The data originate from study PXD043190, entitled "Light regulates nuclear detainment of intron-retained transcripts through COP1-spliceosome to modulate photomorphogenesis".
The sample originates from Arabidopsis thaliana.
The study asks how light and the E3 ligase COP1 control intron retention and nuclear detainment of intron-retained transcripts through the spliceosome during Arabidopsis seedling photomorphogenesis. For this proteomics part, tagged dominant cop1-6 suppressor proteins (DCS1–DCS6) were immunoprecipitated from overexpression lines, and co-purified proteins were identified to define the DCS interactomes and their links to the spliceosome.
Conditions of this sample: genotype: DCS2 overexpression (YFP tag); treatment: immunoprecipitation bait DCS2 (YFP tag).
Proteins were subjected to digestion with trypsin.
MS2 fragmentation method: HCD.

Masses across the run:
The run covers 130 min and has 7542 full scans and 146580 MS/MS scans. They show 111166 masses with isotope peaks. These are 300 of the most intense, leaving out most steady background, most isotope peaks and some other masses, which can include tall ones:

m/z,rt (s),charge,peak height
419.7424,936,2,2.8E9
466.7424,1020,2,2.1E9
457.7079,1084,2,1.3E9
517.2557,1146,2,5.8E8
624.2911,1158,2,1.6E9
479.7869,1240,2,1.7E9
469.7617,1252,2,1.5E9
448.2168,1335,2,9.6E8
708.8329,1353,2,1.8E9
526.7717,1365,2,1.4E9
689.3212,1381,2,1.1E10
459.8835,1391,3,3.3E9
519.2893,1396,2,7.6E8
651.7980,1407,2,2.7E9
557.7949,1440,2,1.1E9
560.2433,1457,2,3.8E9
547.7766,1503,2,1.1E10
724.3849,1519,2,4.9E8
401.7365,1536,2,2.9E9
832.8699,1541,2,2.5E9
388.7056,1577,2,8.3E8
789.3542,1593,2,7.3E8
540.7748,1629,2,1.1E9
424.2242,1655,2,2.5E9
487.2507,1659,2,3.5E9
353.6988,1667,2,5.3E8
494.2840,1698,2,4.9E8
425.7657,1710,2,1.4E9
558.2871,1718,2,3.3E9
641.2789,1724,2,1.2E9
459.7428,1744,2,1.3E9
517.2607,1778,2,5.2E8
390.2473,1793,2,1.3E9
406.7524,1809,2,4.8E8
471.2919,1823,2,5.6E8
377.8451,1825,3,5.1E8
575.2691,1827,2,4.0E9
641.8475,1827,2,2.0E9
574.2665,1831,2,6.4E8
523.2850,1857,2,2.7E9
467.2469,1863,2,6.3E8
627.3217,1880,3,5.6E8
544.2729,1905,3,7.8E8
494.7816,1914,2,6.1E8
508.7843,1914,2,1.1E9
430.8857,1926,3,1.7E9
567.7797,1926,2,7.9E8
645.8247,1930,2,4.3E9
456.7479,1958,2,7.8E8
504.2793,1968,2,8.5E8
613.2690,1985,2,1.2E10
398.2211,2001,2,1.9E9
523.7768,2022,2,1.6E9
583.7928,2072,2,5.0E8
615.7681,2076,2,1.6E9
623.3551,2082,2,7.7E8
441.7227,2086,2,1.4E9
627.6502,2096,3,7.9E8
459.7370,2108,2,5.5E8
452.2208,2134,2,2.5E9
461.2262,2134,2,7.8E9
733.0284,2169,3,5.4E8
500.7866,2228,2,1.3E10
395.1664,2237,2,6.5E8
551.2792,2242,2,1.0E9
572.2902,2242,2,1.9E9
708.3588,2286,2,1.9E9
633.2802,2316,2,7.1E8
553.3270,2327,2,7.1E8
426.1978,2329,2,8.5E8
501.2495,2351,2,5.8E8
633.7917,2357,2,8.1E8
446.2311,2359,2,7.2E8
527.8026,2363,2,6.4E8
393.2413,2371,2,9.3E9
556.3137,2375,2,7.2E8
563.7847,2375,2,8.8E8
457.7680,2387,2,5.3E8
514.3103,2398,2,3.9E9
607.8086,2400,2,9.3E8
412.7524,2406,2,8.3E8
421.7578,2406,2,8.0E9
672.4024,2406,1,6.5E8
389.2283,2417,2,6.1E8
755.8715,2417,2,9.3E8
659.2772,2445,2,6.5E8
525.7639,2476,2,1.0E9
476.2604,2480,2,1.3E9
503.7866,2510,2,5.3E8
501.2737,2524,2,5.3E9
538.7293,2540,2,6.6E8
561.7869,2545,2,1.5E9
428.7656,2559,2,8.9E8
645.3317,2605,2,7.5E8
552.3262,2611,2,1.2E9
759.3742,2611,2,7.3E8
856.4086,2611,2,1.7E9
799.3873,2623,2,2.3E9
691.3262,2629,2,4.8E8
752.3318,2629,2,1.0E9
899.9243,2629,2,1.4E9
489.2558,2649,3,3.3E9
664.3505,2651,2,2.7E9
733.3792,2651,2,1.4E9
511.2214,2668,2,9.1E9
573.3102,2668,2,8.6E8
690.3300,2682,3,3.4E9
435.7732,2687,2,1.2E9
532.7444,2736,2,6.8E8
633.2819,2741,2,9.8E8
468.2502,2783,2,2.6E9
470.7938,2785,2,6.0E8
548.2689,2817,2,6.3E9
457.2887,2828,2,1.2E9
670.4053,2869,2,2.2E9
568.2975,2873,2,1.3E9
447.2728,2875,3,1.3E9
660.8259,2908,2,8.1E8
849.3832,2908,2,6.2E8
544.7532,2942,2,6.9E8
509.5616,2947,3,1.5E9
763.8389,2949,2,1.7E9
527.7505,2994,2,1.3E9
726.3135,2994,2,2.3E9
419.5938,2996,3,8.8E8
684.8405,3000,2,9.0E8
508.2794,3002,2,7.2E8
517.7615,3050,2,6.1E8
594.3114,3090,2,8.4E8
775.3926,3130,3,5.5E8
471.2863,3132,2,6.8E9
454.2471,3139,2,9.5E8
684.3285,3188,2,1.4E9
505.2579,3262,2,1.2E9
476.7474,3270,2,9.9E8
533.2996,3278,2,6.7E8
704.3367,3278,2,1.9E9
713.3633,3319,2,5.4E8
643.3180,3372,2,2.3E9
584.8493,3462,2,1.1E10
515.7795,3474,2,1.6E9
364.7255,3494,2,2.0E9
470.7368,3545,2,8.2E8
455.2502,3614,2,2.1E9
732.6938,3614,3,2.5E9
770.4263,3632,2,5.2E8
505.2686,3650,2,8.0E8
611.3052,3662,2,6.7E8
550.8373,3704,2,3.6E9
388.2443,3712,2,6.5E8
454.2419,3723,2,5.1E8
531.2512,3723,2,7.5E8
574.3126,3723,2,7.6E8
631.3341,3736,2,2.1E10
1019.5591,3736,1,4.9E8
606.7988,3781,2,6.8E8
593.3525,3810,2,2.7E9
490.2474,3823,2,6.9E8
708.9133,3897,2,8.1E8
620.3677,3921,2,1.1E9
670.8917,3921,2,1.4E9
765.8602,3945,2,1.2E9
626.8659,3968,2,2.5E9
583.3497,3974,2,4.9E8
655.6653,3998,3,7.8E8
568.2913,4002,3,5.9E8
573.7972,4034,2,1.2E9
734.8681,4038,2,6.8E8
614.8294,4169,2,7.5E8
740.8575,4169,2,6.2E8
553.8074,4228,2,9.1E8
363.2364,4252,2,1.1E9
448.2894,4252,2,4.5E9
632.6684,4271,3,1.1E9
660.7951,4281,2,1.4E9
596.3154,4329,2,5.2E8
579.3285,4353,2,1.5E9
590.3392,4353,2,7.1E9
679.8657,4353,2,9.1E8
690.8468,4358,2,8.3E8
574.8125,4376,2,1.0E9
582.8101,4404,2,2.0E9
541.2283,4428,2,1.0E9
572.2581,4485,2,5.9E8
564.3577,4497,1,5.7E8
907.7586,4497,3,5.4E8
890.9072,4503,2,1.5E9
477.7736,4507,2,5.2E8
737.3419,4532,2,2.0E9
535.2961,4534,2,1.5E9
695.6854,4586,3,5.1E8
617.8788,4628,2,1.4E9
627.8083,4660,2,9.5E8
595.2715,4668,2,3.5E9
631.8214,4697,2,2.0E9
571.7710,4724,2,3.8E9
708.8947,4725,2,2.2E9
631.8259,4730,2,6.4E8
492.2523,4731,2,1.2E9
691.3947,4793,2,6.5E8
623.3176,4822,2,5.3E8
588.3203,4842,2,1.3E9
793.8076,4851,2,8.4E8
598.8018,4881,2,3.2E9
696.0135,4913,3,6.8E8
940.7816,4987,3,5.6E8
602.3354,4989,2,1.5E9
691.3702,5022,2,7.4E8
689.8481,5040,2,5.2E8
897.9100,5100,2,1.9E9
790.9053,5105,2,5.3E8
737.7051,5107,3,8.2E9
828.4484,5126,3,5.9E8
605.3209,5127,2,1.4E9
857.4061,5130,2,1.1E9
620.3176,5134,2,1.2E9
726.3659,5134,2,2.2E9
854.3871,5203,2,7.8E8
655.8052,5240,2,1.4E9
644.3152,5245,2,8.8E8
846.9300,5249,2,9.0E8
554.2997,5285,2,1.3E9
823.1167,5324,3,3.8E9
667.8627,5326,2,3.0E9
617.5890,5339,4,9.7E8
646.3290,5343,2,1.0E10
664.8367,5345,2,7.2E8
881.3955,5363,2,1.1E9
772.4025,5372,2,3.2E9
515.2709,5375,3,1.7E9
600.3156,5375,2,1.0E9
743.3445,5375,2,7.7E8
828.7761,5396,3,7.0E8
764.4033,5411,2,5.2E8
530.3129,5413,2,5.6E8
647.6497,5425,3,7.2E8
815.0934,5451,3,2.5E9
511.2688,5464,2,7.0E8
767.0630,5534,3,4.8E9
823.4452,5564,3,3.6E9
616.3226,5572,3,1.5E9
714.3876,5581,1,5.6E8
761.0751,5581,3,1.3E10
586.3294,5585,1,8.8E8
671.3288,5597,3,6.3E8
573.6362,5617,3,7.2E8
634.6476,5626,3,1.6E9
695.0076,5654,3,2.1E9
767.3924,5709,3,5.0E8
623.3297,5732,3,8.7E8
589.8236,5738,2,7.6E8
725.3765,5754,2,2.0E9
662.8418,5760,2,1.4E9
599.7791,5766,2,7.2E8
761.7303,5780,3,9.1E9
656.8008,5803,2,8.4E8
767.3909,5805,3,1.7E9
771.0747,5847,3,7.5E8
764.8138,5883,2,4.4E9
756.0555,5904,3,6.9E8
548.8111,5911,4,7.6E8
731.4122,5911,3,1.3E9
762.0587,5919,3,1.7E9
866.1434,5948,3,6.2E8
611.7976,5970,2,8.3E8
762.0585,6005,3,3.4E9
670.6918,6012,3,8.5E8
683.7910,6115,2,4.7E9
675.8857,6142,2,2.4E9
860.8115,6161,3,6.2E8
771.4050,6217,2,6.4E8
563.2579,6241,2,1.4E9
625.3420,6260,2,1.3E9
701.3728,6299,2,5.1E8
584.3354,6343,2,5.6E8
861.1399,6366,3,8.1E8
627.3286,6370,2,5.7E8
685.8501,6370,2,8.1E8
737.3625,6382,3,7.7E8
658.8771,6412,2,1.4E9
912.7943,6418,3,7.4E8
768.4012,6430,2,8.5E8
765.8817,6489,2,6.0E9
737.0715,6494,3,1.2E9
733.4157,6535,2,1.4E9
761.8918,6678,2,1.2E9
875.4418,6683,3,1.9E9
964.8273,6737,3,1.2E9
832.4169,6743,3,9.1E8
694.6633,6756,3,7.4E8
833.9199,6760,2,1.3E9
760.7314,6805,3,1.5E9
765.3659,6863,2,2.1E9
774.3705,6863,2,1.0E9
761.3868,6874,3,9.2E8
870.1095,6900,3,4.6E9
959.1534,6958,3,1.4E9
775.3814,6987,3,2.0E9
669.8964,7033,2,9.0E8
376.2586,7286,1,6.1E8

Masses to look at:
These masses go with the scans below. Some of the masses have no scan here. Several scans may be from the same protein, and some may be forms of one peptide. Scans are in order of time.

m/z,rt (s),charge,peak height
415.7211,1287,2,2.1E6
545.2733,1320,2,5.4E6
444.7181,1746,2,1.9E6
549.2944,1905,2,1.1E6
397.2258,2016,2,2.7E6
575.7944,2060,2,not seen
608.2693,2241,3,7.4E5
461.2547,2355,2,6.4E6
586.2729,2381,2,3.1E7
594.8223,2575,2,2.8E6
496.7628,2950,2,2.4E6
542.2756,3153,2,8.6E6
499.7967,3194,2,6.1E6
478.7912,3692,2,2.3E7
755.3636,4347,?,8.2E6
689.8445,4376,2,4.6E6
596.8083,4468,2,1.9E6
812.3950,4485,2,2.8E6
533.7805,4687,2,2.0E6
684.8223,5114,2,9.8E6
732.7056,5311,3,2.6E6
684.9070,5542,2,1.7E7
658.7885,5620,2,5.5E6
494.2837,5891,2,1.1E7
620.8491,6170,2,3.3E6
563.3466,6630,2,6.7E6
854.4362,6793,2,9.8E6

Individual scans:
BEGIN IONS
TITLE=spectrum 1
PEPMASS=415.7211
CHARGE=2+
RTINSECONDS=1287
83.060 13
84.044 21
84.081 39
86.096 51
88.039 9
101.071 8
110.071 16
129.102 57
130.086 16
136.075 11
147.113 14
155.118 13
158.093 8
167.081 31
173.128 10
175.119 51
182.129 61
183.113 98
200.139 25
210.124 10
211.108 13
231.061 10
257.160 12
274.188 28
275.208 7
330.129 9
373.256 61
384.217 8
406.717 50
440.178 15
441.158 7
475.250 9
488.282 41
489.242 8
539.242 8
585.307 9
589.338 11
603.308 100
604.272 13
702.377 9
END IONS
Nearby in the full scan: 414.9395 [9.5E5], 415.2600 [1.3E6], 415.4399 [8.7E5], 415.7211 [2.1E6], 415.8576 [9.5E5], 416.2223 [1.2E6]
Candidates, best first:
1) QVDDVVR: 0.99
Ion assignments:
| m/z | ion |
|---|---|
| 84.044 | Q-NH3 immonium |
| 88.039 | D immonium |
| 101.071 | a(1) |
| 158.093 | y(1)-NH3 |
| 175.119 | y(1) |
| 200.139 | a(2) |
| 210.124 | b(2)-H2O |
| 211.108 | b(2)-NH3 |
| 231.061 | DD internal |
| 257.160 | y(2)-NH3 |
| 274.188 | y(2) |
| 330.129 | VDD internal |
| 373.256 | y(3) |
| 406.717 | precursor-H2O 2+ |
| 440.178 | b(4)-H2O |
| 441.158 | b(4)-NH3 |
| 488.282 | y(4) |
| 539.242 | b(5)-H2O |
| 603.308 | y(5) |
| 702.377 | y(6) |

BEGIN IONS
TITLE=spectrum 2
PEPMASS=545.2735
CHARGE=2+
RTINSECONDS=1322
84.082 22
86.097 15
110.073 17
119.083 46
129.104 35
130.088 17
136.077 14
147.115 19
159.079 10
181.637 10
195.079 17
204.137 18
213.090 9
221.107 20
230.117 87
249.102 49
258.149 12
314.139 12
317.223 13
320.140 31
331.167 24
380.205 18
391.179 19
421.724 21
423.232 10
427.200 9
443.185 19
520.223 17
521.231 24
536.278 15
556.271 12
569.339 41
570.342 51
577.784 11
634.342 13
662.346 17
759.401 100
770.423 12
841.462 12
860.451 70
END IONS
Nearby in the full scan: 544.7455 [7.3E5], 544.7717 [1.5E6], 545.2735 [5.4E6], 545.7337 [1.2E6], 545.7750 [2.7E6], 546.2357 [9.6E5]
Candidates, best first:
1) TQTPSEEIGK: 0.99
Ion assignments:
| m/z | ion |
|---|---|
| 84.082 | K-NH3 immonium |
| 86.097 | L/I immonium |
| 129.104 | y(1)-H2O |
| 130.088 | y(1)-NH3 |
| 147.115 | y(1) |
| 204.137 | y(2) |
| 213.090 | b(2)-NH3 |
| 230.117 | b(2) |
| 314.139 | b(3)-NH3 |
| 317.223 | y(3) |
| 331.167 | b(3) |
| 380.205 | y(7) 2+ |
| 421.724 | y(8)-H2O 2+ |
| 443.185 | PSEE internal |
| 536.278 | precursor-H2O 2+ |
| 556.271 | PSEEI internal |
| 662.346 | y(6) |
| 759.401 | y(7) |
| 860.451 | y(8) |

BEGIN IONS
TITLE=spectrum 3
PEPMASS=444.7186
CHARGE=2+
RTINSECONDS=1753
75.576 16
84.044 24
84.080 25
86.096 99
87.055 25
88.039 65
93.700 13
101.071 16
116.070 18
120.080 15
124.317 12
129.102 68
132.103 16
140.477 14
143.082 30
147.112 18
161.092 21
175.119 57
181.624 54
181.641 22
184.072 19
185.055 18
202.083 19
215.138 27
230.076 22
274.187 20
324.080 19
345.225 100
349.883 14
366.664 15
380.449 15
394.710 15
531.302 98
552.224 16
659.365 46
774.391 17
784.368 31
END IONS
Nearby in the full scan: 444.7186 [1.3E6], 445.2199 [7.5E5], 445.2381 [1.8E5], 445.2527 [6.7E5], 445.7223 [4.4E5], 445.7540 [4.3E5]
Candidates, best first:
1) NDQWAVR: 0.99
Ion assignments:
| m/z | ion |
|---|---|
| 84.044 | Q-NH3 immonium |
| 87.055 | a(1) |
| 88.039 | D immonium |
| 101.071 | Q immonium |
| 175.119 | y(1) |
| 202.083 | a(2) |
| 230.076 | b(2) |
| 274.187 | y(2) |
| 345.225 | y(3) |
| 531.302 | y(4) |
| 659.365 | y(5) |
| 774.391 | y(6) |

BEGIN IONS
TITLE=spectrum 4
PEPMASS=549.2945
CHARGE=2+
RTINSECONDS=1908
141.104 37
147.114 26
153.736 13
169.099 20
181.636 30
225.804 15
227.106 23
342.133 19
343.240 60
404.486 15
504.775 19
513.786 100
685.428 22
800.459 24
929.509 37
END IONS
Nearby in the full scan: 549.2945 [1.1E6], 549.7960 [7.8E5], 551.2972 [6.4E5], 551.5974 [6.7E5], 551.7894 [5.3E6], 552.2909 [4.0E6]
Candidates, best first:
1) APEDTAAVPVK: 0.99
Ion assignments:
| m/z | ion |
|---|---|
| 141.104 | a(2) |
| 147.114 | y(1) |
| 169.099 | b(2) |
| 227.106 | PE internal |
| 342.133 | PED internal |
| 343.240 | y(3) |
| 504.775 | y(10)-H2O 2+ |
| 513.786 | y(10) 2+ |
| 685.428 | y(7) |
| 800.459 | y(8) |
| 929.509 | y(9) |

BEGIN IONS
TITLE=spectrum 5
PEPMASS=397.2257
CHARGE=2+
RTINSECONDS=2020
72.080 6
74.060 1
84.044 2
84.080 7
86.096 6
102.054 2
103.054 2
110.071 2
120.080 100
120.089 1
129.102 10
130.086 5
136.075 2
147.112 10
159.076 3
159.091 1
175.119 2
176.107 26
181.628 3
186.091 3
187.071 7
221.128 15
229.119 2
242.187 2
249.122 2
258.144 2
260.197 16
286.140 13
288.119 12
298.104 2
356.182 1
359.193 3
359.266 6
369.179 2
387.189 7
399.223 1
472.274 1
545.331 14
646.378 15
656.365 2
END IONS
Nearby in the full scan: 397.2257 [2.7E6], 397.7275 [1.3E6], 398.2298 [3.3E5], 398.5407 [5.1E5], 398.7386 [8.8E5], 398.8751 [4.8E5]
Candidates, best first:
1) FTGEVLK: 0.98
Ion assignments:
| m/z | ion |
|---|---|
| 72.080 | V immonium |
| 74.060 | T immonium |
| 84.044 | E-H2O immonium |
| 84.080 | K-NH3 immonium |
| 86.096 | L/I immonium |
| 102.054 | E immonium |
| 120.080 | F immonium |
| 129.102 | y(1)-H2O |
| 130.086 | y(1)-NH3 |
| 147.112 | y(1) |
| 159.076 | TG internal |
| 187.071 | GE internal |
| 221.128 | a(2) |
| 229.119 | EV internal |
| 242.187 | y(2)-H2O |
| 249.122 | b(2) |
| 260.197 | y(2) |
| 286.140 | GEV internal |
| 288.119 | TGE internal |
| 359.266 | y(3) |
| 387.189 | TGEV internal |
| 399.223 | GEVL internal |
| 545.331 | y(5) |
| 646.378 | y(6) |

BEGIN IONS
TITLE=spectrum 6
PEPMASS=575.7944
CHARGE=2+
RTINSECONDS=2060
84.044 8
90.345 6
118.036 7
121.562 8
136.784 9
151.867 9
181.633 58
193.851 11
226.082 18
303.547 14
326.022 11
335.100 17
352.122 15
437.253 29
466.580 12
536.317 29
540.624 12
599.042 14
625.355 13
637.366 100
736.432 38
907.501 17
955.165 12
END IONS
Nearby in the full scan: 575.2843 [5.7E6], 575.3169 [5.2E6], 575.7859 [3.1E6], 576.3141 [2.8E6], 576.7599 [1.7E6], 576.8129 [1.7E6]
Candidates, best first:
1) ENGNVTVVYR: 0.99
Ion assignments:
| m/z | ion |
|---|---|
| 84.044 | E-H2O immonium |
| 226.082 | b(2)-H2O |
| 437.253 | y(3) |
| 536.317 | y(4) |
| 637.366 | y(5) |
| 736.432 | y(6) |
| 907.501 | y(8) |

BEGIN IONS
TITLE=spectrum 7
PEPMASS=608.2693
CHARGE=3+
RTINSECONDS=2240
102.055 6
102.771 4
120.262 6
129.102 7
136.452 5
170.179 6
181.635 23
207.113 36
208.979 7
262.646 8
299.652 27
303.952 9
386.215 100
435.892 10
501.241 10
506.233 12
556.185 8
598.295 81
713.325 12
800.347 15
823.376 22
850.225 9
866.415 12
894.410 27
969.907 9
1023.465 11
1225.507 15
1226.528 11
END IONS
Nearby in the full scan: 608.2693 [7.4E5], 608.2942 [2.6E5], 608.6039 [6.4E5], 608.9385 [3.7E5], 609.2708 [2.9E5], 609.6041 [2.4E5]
Candidates, best first:
1) SFDRPGYAESDPDPNR: 0.99
Ion assignments:
| m/z | ion |
|---|---|
| 102.055 | E immonium |
| 207.113 | a(2) |
| 299.652 | y(5) 2+ |
| 386.215 | y(3) |
| 501.241 | y(4) |
| 506.233 | b(4) |
| 598.295 | y(5) |
| 713.325 | y(6) |
| 800.347 | y(7) |
| 823.376 | b(7) |
| 866.415 | a(8) |
| 894.410 | b(8) |
| 1023.465 | b(9) |
| 1225.507 | b(11) |

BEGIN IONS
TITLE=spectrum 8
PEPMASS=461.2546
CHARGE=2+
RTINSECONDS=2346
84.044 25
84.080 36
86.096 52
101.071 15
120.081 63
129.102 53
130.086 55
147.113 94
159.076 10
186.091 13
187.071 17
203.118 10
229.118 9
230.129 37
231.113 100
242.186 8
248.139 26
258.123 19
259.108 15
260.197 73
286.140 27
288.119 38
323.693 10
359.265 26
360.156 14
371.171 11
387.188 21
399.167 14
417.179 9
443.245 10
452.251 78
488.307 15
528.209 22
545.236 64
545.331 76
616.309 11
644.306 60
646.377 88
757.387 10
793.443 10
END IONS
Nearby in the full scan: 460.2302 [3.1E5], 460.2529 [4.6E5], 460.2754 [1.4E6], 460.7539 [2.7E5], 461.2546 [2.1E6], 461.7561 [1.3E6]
Compared with scan 5, this peptide measures about 128.06 Da heavier. Recurring here: that scan's y(1), y(2), y(3), y(5) and y(6).
Candidates, best first:
1) QFTGEVLK: 0.99
Ion assignments:
| m/z | ion |
|---|---|
| 84.044 | E-H2O immonium |
| 84.080 | K-NH3 immonium |
| 86.096 | L/I immonium |
| 101.071 | a(1) |
| 120.081 | F immonium |
| 129.102 | y(1)-H2O |
| 130.086 | y(1)-NH3 |
| 147.113 | y(1) |
| 159.076 | TG internal |
| 187.071 | GE internal |
| 229.118 | EV internal |
| 242.186 | y(2)-H2O |
| 248.139 | a(2) |
| 258.123 | b(2)-H2O |
| 259.108 | b(2)-NH3 |
| 260.197 | y(2) |
| 286.140 | GEV internal |
| 288.119 | TGE internal |
| 323.693 | y(6) 2+ |
| 359.265 | y(3) |
| 360.156 | b(3)-NH3 |
| 387.188 | TGEV internal |
| 417.179 | b(4)-NH3 |
| 452.251 | precursor-H2O 2+ |
| 488.307 | y(4) |
| 545.236 | b(5)-H2O |
| 545.331 | y(5) |
| 644.306 | b(6)-H2O |
| 646.377 | y(6) |
| 757.387 | b(7)-H2O |
| 793.443 | y(7) |

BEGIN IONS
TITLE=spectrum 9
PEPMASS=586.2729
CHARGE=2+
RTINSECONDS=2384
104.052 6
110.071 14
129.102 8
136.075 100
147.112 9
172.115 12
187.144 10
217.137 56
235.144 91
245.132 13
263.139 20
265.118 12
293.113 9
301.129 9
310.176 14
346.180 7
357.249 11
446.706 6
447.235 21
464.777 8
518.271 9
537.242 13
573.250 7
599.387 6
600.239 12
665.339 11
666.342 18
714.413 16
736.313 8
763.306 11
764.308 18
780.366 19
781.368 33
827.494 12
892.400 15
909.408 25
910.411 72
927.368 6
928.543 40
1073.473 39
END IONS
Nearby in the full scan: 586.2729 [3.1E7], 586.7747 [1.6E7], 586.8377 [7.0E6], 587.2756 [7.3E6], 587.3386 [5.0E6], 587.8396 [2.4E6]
Candidates, best first:
1) VYEDFAHYK: 0.99
Ion assignments:
| m/z | ion |
|---|---|
| 110.071 | H immonium |
| 129.102 | y(1)-H2O |
| 136.075 | Y immonium |
| 147.112 | y(1) |
| 235.144 | a(2) |
| 263.139 | b(2) |
| 265.118 | YE-CO internal |
| 293.113 | YE internal |
| 301.129 | HY internal |
| 310.176 | y(2) |
| 447.235 | y(3) |
| 518.271 | y(4) |
| 665.339 | y(5) |
| 780.366 | y(6) |
| 909.408 | y(7) |

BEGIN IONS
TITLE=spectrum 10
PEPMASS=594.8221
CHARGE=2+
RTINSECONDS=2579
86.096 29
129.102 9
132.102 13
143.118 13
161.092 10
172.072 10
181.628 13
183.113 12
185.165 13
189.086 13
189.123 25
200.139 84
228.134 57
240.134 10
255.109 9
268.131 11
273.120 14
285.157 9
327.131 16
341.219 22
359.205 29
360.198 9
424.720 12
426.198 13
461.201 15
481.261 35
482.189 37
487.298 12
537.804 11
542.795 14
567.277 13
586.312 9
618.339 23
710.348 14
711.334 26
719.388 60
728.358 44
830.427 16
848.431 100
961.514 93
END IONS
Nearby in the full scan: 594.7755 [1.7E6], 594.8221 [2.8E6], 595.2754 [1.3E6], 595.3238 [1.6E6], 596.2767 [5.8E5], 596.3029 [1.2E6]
Candidates, best first:
1) NLLETMKPSR: 0.99
Ion assignments:
| m/z | ion |
|---|---|
| 86.096 | L/I immonium |
| 200.139 | a(2) |
| 228.134 | b(2) |
| 341.219 | b(3) |
| 359.205 | y(3) |
| 360.198 | y(6) 2+ |
| 424.720 | y(7) 2+ |
| 481.261 | y(8) 2+ |
| 487.298 | y(4) |
| 537.804 | y(9) 2+ |
| 586.312 | precursor-NH3 2+ |
| 618.339 | y(5) |
| 719.388 | y(6) |
| 830.427 | y(7)-H2O |
| 848.431 | y(7) |
| 961.514 | y(8) |

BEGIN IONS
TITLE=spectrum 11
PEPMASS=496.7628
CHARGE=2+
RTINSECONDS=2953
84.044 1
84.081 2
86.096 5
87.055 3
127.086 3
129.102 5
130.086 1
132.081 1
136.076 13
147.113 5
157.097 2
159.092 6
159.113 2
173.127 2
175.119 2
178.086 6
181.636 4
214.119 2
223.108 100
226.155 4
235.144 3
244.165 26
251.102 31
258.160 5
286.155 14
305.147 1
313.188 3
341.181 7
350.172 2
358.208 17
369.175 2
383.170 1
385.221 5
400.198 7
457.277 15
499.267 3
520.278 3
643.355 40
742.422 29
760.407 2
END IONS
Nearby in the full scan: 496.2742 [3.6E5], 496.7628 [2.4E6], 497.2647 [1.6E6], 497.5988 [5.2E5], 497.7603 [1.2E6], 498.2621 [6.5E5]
Candidates, best first:
1) SYVWVNPK: 0.99
Ion assignments:
| m/z | ion |
|---|---|
| 84.081 | K-NH3 immonium |
| 87.055 | N immonium |
| 129.102 | y(1)-H2O |
| 130.086 | y(1)-NH3 |
| 136.076 | Y immonium |
| 147.113 | y(1) |
| 159.092 | W immonium |
| 214.119 | VN internal |
| 223.108 | a(2) |
| 226.155 | y(2)-H2O |
| 244.165 | y(2) |
| 251.102 | b(2) |
| 258.160 | VW-CO internal |
| 286.155 | VW internal |
| 341.181 | y(3)-NH3 |
| 350.172 | b(3) |
| 358.208 | y(3) |
| 385.221 | VWV internal |
| 400.198 | WVN internal |
| 457.277 | y(4) |
| 499.267 | VWVN internal |
| 643.355 | y(5) |
| 742.422 | y(6) |

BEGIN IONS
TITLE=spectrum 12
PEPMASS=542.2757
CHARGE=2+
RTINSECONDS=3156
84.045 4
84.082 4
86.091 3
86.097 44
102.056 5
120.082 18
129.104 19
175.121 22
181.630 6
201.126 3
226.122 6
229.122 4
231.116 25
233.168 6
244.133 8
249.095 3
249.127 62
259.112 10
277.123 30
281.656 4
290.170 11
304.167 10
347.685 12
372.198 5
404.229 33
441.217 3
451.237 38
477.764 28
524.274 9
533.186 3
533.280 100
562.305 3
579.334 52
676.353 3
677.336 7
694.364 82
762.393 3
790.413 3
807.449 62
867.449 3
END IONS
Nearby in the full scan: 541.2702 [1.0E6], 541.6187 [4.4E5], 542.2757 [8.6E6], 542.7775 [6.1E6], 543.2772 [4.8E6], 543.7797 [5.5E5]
Candidates, best first:
1) EFLDKFER: 0.99
Ion assignments:
| m/z | ion |
|---|---|
| 84.045 | E-H2O immonium |
| 84.082 | K-NH3 immonium |
| 86.097 | L/I immonium |
| 102.056 | a(1) |
| 120.082 | F immonium |
| 175.121 | y(1) |
| 201.126 | LD-CO internal |
| 229.122 | LD internal |
| 244.133 | DK internal |
| 249.127 | a(2) |
| 259.112 | b(2)-H2O |
| 277.123 | b(2) |
| 281.656 | y(4)-NH3 2+ |
| 290.170 | y(4) 2+ |
| 304.167 | y(2) |
| 347.685 | y(5) 2+ |
| 372.198 | b(3)-H2O |
| 404.229 | y(6) 2+ |
| 451.237 | y(3) |
| 477.764 | y(7) 2+ |
| 533.280 | precursor-H2O 2+ |
| 562.305 | y(4)-NH3 |
| 579.334 | y(4) |
| 676.353 | y(5)-H2O |
| 677.336 | y(5)-NH3 |
| 694.364 | y(5) |
| 762.393 | b(6)-H2O |
| 807.449 | y(6) |

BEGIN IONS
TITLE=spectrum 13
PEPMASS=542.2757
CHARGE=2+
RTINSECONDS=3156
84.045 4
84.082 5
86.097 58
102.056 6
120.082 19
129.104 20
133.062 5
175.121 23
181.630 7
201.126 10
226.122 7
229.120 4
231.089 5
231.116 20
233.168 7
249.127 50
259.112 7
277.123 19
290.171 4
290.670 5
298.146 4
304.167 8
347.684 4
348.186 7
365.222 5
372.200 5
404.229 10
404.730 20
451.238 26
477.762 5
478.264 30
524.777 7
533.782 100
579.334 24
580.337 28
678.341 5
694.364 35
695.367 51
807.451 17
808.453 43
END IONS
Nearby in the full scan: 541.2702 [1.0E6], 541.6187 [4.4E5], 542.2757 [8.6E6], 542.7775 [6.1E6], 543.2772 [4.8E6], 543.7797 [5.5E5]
Same precursor as scan 12 and at about the same time. The peaks in common include scan 12's y(3), y(4), y(4) 2+, y(5), y(5) 2+, y(6), y(6) 2+ and y(7) 2+.
Candidates, best first:
1) EFLDKFER: 0.99
Ion assignments:
| m/z | ion |
|---|---|
| 84.045 | E-H2O immonium |
| 84.082 | K-NH3 immonium |
| 86.097 | L/I immonium |
| 102.056 | a(1) |
| 120.082 | F immonium |
| 175.121 | y(1) |
| 201.126 | LD-CO internal |
| 229.120 | LD internal |
| 249.127 | a(2) |
| 259.112 | b(2)-H2O |
| 277.123 | b(2) |
| 290.171 | y(4) 2+ |
| 304.167 | y(2) |
| 347.684 | y(5) 2+ |
| 372.200 | b(3)-H2O |
| 404.229 | y(6) 2+ |
| 451.238 | y(3) |
| 477.762 | y(7) 2+ |
| 579.334 | y(4) |
| 694.364 | y(5) |
| 807.451 | y(6) |

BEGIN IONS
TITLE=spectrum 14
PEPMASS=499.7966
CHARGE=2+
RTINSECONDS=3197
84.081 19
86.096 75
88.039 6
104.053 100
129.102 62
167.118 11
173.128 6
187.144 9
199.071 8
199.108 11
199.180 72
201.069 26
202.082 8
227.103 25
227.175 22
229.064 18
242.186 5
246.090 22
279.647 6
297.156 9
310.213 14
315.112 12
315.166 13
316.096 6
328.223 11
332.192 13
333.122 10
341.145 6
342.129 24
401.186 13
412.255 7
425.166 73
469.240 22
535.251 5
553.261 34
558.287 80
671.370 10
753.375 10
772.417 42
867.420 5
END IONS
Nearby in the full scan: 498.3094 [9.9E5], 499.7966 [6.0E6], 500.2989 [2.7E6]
Candidates, best first:
1) LITLPEGGKA: 0.90
Ion assignments:
| m/z | ion |
|---|---|
| 84.081 | K-NH3 immonium |
| 86.096 | L/I immonium |
| 199.180 | a(2) |
| 227.175 | b(2) |
| 279.647 | y(6) 2+ |
| 310.213 | b(3)-H2O |
| 315.166 | y(4)-NH3 |
| 328.223 | b(3) |
| 332.192 | y(4) |
| 341.145 | PEGG internal |
| 469.240 | PEGGK internal |
| 558.287 | y(6) |
| 671.370 | y(7) |
| 772.417 | y(8) |

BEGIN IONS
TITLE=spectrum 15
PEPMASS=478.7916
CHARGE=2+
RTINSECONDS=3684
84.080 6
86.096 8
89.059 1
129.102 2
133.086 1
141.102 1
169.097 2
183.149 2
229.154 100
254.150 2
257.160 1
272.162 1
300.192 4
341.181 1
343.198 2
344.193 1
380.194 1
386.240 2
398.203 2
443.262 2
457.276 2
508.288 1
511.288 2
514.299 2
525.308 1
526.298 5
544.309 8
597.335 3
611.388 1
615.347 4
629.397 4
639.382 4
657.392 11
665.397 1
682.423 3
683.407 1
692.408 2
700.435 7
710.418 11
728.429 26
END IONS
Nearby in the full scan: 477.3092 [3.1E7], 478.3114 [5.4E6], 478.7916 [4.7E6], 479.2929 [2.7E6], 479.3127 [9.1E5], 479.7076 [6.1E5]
Candidates, best first:
1) KGSITQIPI: 0.55
2) something else: 0.45
Ion assignments:
| m/z | ion |
|---|---|
| 84.080 | K-NH3 immonium |
| 86.096 | L/I immonium |
| 169.097 | b(2)-NH3 |
| 229.154 | y(2) |
| 343.198 | ITQ internal |
| 386.240 | b(4) |
| 597.335 | b(6)-H2O |
| 615.347 | b(6) |
| 700.435 | a(7) |
| 710.418 | b(7)-H2O |
| 728.429 | b(7) |

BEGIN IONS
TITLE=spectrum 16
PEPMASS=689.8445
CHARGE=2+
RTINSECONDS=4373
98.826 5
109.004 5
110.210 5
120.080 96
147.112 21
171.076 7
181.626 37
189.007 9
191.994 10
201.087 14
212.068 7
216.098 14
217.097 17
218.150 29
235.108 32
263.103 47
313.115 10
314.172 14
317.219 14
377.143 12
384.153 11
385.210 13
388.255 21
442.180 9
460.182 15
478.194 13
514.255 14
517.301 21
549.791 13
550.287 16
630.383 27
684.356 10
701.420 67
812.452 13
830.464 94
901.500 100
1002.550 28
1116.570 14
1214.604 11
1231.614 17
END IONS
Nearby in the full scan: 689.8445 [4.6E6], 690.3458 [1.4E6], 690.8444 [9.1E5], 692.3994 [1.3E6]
Candidates, best first:
1) FDNTAEALEAVAK: 0.99
Ion assignments:
| m/z | ion |
|---|---|
| 120.080 | F immonium |
| 147.112 | y(1) |
| 201.087 | AE internal |
| 216.098 | NT internal |
| 218.150 | y(2) |
| 235.108 | a(2) |
| 263.103 | b(2) |
| 314.172 | EAL internal |
| 317.219 | y(3) |
| 377.143 | b(3) |
| 385.210 | AEAL internal |
| 388.255 | y(4) |
| 460.182 | b(4)-H2O |
| 478.194 | b(4) |
| 517.301 | y(5) |
| 549.791 | y(11)-H2O 2+ |
| 550.287 | y(11)-NH3 2+ |
| 630.383 | y(6) |
| 701.420 | y(7) |
| 812.452 | y(8)-H2O |
| 830.464 | y(8) |
| 901.500 | y(9) |
| 1002.550 | y(10) |
| 1214.604 | y(12)-NH3 |
| 1231.614 | y(12) |

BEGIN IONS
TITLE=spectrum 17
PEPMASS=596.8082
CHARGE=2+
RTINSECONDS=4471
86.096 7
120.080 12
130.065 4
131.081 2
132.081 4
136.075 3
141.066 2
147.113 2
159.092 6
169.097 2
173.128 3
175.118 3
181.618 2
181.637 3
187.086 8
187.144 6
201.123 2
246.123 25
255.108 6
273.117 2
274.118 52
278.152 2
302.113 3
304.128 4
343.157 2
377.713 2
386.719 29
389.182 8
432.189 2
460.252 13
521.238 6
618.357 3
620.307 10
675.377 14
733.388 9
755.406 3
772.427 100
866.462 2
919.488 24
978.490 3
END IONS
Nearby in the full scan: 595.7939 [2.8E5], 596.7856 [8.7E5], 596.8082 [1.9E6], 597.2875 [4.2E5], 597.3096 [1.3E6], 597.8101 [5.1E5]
Candidates, best first:
1) SWFPGSSVVAR: 0.99
Ion assignments:
| m/z | ion |
|---|---|
| 120.080 | F immonium |
| 159.092 | W immonium |
| 175.118 | y(1) |
| 246.123 | a(2) |
| 274.118 | b(2) |
| 377.713 | y(8)-H2O 2+ |
| 386.719 | y(8) 2+ |
| 389.182 | FPGS internal |
| 460.252 | y(9) 2+ |
| 618.357 | y(6) |
| 675.377 | y(7) |
| 755.406 | y(8)-NH3 |
| 772.427 | y(8) |

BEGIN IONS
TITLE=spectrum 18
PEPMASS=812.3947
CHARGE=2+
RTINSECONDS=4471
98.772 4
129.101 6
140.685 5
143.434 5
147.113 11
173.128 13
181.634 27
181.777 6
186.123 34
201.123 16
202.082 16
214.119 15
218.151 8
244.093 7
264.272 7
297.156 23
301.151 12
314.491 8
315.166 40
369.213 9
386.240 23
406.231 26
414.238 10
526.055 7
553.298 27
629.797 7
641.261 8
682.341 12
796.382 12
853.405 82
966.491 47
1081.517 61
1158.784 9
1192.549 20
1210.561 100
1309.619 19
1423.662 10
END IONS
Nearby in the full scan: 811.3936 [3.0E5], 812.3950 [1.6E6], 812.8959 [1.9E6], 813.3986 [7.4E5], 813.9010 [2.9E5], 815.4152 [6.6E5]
Candidates, best first:
1) LSNVEDLGNEFSTAK: 0.99
Ion assignments:
| m/z | ion |
|---|---|
| 129.101 | y(1)-H2O |
| 147.113 | y(1) |
| 173.128 | a(2) |
| 186.123 | NV-CO internal |
| 201.123 | b(2) |
| 202.082 | SN internal |
| 214.119 | NV internal |
| 218.151 | y(2) |
| 244.093 | NE internal |
| 297.156 | b(3)-H2O |
| 301.151 | SNV internal |
| 315.166 | b(3) |
| 386.240 | a(4) |
| 406.231 | y(4) |
| 414.238 | b(4) |
| 553.298 | y(5) |
| 682.341 | y(6) |
| 796.382 | y(7) |
| 853.405 | y(8) |
| 966.491 | y(9) |
| 1081.517 | y(10) |
| 1192.549 | y(11)-H2O |
| 1210.561 | y(11) |
| 1309.619 | y(12) |
| 1423.662 | y(13) |

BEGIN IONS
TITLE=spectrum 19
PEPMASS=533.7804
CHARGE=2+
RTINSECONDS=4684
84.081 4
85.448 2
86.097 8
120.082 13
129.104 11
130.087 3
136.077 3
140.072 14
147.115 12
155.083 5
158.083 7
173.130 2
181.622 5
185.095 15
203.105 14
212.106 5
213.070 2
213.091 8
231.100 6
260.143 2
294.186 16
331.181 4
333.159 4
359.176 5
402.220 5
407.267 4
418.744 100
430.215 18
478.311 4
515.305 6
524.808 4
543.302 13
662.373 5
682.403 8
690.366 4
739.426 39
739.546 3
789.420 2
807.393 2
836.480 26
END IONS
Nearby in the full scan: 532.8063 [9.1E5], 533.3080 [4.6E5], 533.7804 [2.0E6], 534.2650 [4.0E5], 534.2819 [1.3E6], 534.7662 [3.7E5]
Candidates, best first:
1) ETPGGFAIFK: 0.99
Ion assignments:
| m/z | ion |
|---|---|
| 84.081 | K-NH3 immonium |
| 86.097 | L/I immonium |
| 120.082 | F immonium |
| 129.104 | y(1)-H2O |
| 130.087 | y(1)-NH3 |
| 147.115 | y(1) |
| 155.083 | PG internal |
| 203.105 | a(2) |
| 212.106 | PGG internal |
| 213.091 | b(2)-H2O |
| 231.100 | b(2) |
| 294.186 | y(2) |
| 333.159 | GGFA internal |
| 359.176 | PGGF internal |
| 407.267 | y(3) |
| 418.744 | y(8) 2+ |
| 430.215 | PGGFA internal |
| 478.311 | y(4) |
| 543.302 | PGGFAI internal |
| 682.403 | y(6) |
| 739.426 | y(7) |
| 836.480 | y(8) |

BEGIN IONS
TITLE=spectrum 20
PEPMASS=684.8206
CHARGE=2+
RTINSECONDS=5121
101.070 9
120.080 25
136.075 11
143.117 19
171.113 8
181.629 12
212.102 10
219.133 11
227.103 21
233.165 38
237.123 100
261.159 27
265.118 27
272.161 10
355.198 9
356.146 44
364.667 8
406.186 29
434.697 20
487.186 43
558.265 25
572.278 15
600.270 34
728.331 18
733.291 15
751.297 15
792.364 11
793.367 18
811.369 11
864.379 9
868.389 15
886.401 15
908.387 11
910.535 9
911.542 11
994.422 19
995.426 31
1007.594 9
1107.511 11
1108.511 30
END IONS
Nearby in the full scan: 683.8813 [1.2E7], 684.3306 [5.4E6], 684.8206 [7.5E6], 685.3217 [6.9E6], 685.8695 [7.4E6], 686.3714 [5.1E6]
Candidates, best first:
1) TYPEEMIQTGIS: 0.75
2) something else: 0.25
Ion assignments:
| m/z | ion |
|---|---|
| 101.070 | Q immonium |
| 136.075 | Y immonium |
| 219.133 | y(2) |
| 237.123 | a(2) |
| 265.118 | b(2) |
| 272.161 | TGI internal |
| 356.146 | PEE internal |
| 487.186 | PEEM internal |
| 600.270 | PEEMI internal |
| 728.331 | PEEMIQ internal |
| 733.291 | b(6)-H2O |
| 751.297 | b(6) |
| 864.379 | b(7) |

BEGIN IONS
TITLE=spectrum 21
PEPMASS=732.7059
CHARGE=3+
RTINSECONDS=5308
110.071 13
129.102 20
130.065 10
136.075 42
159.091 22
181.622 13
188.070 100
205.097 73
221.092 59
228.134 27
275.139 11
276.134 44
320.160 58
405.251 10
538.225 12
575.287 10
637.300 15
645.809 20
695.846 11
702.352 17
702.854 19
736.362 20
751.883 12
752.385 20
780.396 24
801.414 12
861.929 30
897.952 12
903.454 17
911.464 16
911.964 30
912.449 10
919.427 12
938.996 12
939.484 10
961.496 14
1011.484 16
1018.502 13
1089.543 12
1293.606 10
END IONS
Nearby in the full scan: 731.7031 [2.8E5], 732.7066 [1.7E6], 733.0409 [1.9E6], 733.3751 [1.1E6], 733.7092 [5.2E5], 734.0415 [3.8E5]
Candidates, best first:
1) YGVINLDKPANPSSHEVVAW: 0.90
Ion assignments:
| m/z | ion |
|---|---|
| 110.071 | H immonium |
| 136.075 | Y immonium |
| 159.091 | W immonium |
| 205.097 | y(1) |
| 221.092 | b(2) |
| 228.134 | IN internal |
| 276.134 | y(2) |
| 320.160 | b(3) |
| 538.225 | PSSHE internal |
| 702.352 | y(13)-H2O 2+ |
| 702.854 | y(13)-NH3 2+ |
| 861.929 | b(16) 2+ |
| 911.464 | b(17) 2+ |
| 911.964 | b(17) 2+ 13C |
| 938.996 | y(17) 2+ |
| 1011.484 | y(9) |
| 1293.606 | y(12) |

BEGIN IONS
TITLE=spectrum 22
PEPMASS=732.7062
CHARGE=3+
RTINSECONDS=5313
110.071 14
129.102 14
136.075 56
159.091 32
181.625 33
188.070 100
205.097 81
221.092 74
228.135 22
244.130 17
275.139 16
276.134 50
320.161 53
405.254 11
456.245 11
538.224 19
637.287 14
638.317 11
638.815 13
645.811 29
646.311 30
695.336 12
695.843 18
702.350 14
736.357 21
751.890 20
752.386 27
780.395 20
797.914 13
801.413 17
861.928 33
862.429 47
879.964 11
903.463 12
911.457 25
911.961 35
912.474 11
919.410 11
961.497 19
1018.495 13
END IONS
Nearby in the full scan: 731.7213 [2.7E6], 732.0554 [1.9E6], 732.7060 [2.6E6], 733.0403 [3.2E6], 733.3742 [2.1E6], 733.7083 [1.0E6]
The same precursor as scan 21 and at about the same time. The peaks in common include that scan's b(2), b(3), b(16) 2+, b(17) 2+, y(1) and y(2).
Candidates, best first:
1) YGVINLDKPANPSSHEVVAW: 0.90
Ion assignments:
| m/z | ion |
|---|---|
| 110.071 | H immonium |
| 136.075 | Y immonium |
| 159.091 | W immonium |
| 205.097 | y(1) |
| 221.092 | b(2) |
| 228.135 | IN internal |
| 244.130 | DK internal |
| 276.134 | y(2) |
| 320.161 | b(3) |
| 456.245 | INLD internal |
| 538.224 | PSSHE internal |
| 702.350 | y(13)-H2O 2+ |
| 861.928 | b(16) 2+ |
| 862.429 | b(16) 2+ 13C |
| 911.457 | b(17) 2+ |
| 911.961 | b(17) 2+ 13C |

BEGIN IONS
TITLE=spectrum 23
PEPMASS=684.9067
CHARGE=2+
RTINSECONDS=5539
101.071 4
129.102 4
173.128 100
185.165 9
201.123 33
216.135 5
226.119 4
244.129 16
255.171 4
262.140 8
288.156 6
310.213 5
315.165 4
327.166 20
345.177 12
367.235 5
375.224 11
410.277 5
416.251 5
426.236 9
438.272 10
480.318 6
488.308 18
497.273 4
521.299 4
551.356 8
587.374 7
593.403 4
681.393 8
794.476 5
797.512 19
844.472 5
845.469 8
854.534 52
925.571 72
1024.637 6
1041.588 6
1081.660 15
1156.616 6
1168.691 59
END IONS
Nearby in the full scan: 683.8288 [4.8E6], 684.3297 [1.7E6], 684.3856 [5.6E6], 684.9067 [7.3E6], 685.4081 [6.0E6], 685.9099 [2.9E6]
Candidates, best first:
1) TVSGVAGPLVILDK: 0.99
Ion assignments:
| m/z | ion |
|---|---|
| 129.102 | y(1)-H2O |
| 173.128 | a(2) |
| 201.123 | b(2) |
| 226.119 | AGP internal |
| 244.129 | y(2)-H2O |
| 262.140 | y(2) |
| 288.156 | b(3) |
| 310.213 | PLV internal |
| 315.165 | SGVA internal |
| 327.166 | b(4)-H2O |
| 345.177 | b(4) |
| 367.235 | GPLV internal |
| 375.224 | y(3) |
| 426.236 | b(5)-H2O |
| 488.308 | y(4) |
| 497.273 | b(6)-H2O |
| 587.374 | y(5) |
| 797.512 | y(7) |
| 854.534 | y(8) |
| 925.571 | y(9) |
| 1024.637 | y(10) |
| 1081.660 | y(11) |
| 1168.691 | y(12) |

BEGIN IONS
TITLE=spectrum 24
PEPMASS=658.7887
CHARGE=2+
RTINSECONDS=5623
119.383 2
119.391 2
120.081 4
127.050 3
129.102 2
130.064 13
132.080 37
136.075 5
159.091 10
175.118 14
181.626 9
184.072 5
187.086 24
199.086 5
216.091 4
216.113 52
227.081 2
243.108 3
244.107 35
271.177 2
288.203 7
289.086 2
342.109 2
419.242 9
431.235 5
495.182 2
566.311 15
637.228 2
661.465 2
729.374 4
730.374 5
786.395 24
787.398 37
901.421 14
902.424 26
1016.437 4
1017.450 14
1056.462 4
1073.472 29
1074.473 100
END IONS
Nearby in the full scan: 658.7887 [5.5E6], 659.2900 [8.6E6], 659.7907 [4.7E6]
Candidates, best first:
1) GWGDDGYFMIR: 0.99
Ion assignments:
| m/z | ion |
|---|---|
| 120.081 | F immonium |
| 136.075 | Y immonium |
| 159.091 | W immonium |
| 175.118 | y(1) |
| 216.113 | a(2) |
| 244.107 | b(2) |
| 271.177 | y(2)-NH3 |
| 288.203 | y(2) |
| 419.242 | y(3) |
| 566.311 | y(4) |
| 729.374 | y(5) |
| 786.395 | y(6) |
| 901.421 | y(7) |
| 1073.472 | y(9) |

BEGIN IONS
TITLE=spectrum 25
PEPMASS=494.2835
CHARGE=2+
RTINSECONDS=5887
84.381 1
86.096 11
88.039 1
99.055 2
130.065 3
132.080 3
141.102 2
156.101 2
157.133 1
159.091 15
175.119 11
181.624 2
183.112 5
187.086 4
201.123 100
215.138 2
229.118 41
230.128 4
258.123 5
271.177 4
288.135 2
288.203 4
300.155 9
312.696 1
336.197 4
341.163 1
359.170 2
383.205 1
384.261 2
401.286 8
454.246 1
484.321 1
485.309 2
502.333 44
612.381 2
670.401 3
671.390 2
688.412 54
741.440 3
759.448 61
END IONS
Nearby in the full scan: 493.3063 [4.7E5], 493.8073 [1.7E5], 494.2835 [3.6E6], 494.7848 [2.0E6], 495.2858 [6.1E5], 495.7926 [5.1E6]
Candidates, best first:
1) DLAWTLLR: 0.99
Ion assignments:
| m/z | ion |
|---|---|
| 86.096 | L/I immonium |
| 88.039 | a(1) |
| 159.091 | W immonium |
| 175.119 | y(1) |
| 201.123 | a(2) |
| 215.138 | TL internal |
| 229.118 | b(2) |
| 230.128 | AW-CO internal |
| 258.123 | AW internal |
| 271.177 | y(2)-NH3 |
| 288.135 | WT internal |
| 288.203 | y(2) |
| 300.155 | b(3) |
| 336.197 | y(5)-NH3 2+ |
| 341.163 | AWT-H2O internal |
| 359.170 | AWT internal |
| 384.261 | y(3)-NH3 |
| 401.286 | y(3) |
| 484.321 | y(4)-H2O |
| 485.309 | y(4)-NH3 |
| 502.333 | y(4) |
| 670.401 | y(5)-H2O |
| 671.390 | y(5)-NH3 |
| 688.412 | y(5) |
| 741.440 | y(6)-H2O |
| 759.448 | y(6) |

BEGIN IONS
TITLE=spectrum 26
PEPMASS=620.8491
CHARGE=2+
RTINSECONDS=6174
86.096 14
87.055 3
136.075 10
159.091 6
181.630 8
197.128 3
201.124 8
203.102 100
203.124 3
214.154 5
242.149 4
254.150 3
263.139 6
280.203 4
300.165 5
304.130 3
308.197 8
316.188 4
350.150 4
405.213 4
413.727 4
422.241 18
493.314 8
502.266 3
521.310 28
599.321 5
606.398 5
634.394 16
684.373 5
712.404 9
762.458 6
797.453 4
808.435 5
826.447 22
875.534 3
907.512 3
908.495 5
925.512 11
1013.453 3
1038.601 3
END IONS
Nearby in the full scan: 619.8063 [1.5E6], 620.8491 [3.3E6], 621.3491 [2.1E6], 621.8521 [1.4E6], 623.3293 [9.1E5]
Candidates, best first:
1) QIYPPINVLPS: 0.99
Ion assignments:
| m/z | ion |
|---|---|
| 86.096 | L/I immonium |
| 87.055 | N immonium |
| 136.075 | Y immonium |
| 203.102 | y(2) |
| 214.154 | a(2) |
| 242.149 | b(2) |
| 308.197 | PPI internal |
| 316.188 | y(3) |
| 405.213 | b(3) |
| 422.241 | PPIN internal |
| 502.266 | b(4) |
| 521.310 | PPINV internal |
| 599.321 | b(5) |
| 634.394 | PPINVL internal |
| 712.404 | b(6) |
| 808.435 | b(7)-H2O |
| 826.447 | b(7) |
| 907.512 | b(8)-H2O |
| 908.495 | b(8)-NH3 |
| 925.512 | b(8) |
| 1038.601 | b(9) |

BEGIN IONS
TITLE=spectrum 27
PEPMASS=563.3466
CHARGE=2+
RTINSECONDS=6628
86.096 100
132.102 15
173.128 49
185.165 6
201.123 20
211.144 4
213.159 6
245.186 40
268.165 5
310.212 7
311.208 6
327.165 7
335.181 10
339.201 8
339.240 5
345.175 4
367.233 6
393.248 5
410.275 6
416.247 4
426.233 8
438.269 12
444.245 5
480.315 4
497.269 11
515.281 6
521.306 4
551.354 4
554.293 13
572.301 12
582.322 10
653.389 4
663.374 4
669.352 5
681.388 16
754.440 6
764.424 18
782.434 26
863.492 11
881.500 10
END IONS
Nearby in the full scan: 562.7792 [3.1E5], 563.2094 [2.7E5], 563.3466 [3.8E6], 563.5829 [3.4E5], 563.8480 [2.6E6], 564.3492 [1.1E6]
Against scan 23, this peptide measures about 243.12 Da lighter. The peaks in common include that scan's b(2) and b(4). Moved by the same mass: that scan's y(3) to 132.102 (y(1) here), y(4) to 245.186 (y(2) here).
Candidates, best first:
1) TVSGVAGPLVIL: 0.99
Ion assignments:
| m/z | ion |
|---|---|
| 86.096 | L/I immonium |
| 132.102 | y(1) |
| 173.128 | a(2) |
| 185.165 | LV-CO internal |
| 201.123 | b(2) |
| 211.144 | PL internal |
| 213.159 | LV internal |
| 245.186 | y(2) |
| 268.165 | GPL internal |
| 310.212 | PLV internal |
| 327.165 | b(4)-H2O |
| 339.201 | AGPL internal |
| 345.175 | b(4) |
| 367.233 | GPLV internal |
| 416.247 | a(5) |
| 426.233 | b(5)-H2O |
| 444.245 | b(5) |
| 497.269 | b(6)-H2O |
| 515.281 | b(6) |
| 554.293 | b(7)-H2O |
| 572.301 | b(7) |
| 669.352 | b(8) |
| 754.440 | a(9) |
| 764.424 | b(9)-H2O |
| 782.434 | b(9) |
| 863.492 | b(10)-H2O |
| 881.500 | b(10) |

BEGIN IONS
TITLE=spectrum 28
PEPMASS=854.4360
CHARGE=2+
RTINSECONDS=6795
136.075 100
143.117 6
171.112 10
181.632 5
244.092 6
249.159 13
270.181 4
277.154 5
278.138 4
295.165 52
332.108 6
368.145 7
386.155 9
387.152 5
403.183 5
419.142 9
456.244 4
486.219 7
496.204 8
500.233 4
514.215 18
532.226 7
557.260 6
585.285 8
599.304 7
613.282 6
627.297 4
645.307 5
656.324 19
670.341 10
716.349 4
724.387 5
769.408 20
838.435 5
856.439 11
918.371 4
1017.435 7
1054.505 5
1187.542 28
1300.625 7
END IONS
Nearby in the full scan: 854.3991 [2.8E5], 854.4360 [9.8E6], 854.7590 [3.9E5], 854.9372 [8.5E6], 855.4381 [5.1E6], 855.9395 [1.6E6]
Candidates, best first:
1) AVVGEEALSSEDLLYL: 0.99
Ion assignments:
| m/z | ion |
|---|---|
| 136.075 | Y immonium |
| 143.117 | a(2) |
| 171.112 | b(2) |
| 270.181 | b(3) |
| 277.154 | y(2)-H2O |
| 295.165 | y(2) |
| 332.108 | SED internal |
| 387.152 | GEEA internal |
| 419.142 | SSED internal |
| 456.244 | b(5) |
| 585.285 | b(6) |
| 656.324 | b(7) |
| 769.408 | b(8) |
| 838.435 | b(9)-H2O |
| 856.439 | b(9) |
| 1054.505 | b(11)-H2O |
| 1187.542 | b(12) |
| 1300.625 | b(13) |

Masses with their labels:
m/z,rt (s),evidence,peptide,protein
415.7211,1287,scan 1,QVDDVVR,P67
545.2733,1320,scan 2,TQTPSEEIGK,P67
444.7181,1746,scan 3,NDQWAVR,At2g36290 (Q84VY8)
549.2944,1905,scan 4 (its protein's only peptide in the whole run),APEDTAAVPVK,BAGP1 (rests on one peptide)
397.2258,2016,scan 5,FTGEVLK,VHA-B3 (or a close relative)
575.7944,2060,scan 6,ENGNVTVVYR,RAD52-2
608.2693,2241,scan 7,SFDRPGYAESDPDPNR,At2g36290 (Q84VY8)
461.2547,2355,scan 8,QFTGEVLK,VHA-B3 (or a close relative)
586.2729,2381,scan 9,VYEDFAHYK,CATHB3 (or a close relative)
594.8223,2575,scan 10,NLLETMKPSR,P67
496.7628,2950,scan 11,SYVWVNPK,P67
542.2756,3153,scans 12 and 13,EFLDKFER,VHA-B3 (or a close relative)
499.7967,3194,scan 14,LITLPEGGKA,PGRL1B
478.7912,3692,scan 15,KGSITQIPI (uncertain),"VHA-B3 (or a close relative), if the peptide is right"
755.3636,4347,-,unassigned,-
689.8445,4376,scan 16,FDNTAEALEAVAK,NOP5-1
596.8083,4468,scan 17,SWFPGSSVVAR,At2g36290 (Q84VY8)
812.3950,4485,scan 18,LSNVEDLGNEFSTAK,NOP5-1
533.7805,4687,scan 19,ETPGGFAIFK,NOP5-1
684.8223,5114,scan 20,TYPEEMIQTGIS (uncertain),"VHA-B3 (or a close relative), if the peptide is right"
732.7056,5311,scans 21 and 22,YGVINLDKPANPSSHEVVAW,CBF5
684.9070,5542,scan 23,TVSGVAGPLVILDK,VHA-B3 (or a close relative)
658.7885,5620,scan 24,GWGDDGYFMIR,CATHB3
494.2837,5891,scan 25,DLAWTLLR,VHA-B3 (or a close relative)
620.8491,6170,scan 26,QIYPPINVLPS,VHA-B3 (or a close relative)
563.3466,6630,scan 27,TVSGVAGPLVIL,VHA-B3 (or a close relative)
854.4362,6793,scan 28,AVVGEEALSSEDLLYL,VHA-B3 (or a close relative)

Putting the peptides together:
- Scans 1, 2, 10 and 11: 4 peptides of Pentatricopeptide repeat-containing protein At4g16390, chloroplastic (P67, Q8GWE0). These scans cover residues 86-93, 164-173, 471-477 and 502-511 of its 702 residues.
- Scans 3, 7 and 17: 3 peptides of At2g36290 (At2g36290, Q84VY8). These scans cover residues 141-156, 233-239 and 255-265 of its 390 residues.
- Scans 5, 8, 12, 13, 23, 25, 26, 27 and 28: 8 peptides of V-type proton ATPase subunit B3 (VHA-B3, Q8W4E2). These scans cover residues 21-34, 85-92, 364-374, 414-437 and 455-462 of its 487 residues. Each could also come from a close relative. Scans 15 and 20 may belong here too.
- Scans 9 and 24: 2 peptides of Cathepsin B-like protease 3 (CATHB3, Q94K85). These scans cover residues 263-271 and 312-322 of its 359 residues. 1 of the peptides could also come from a close relative.
- Scans 16, 18 and 19: 3 peptides of Probable nucleolar protein 5-1 (NOP5-1, O04658). These scans cover residues 6-15, 22-36 and 50-62 of its 533 residues.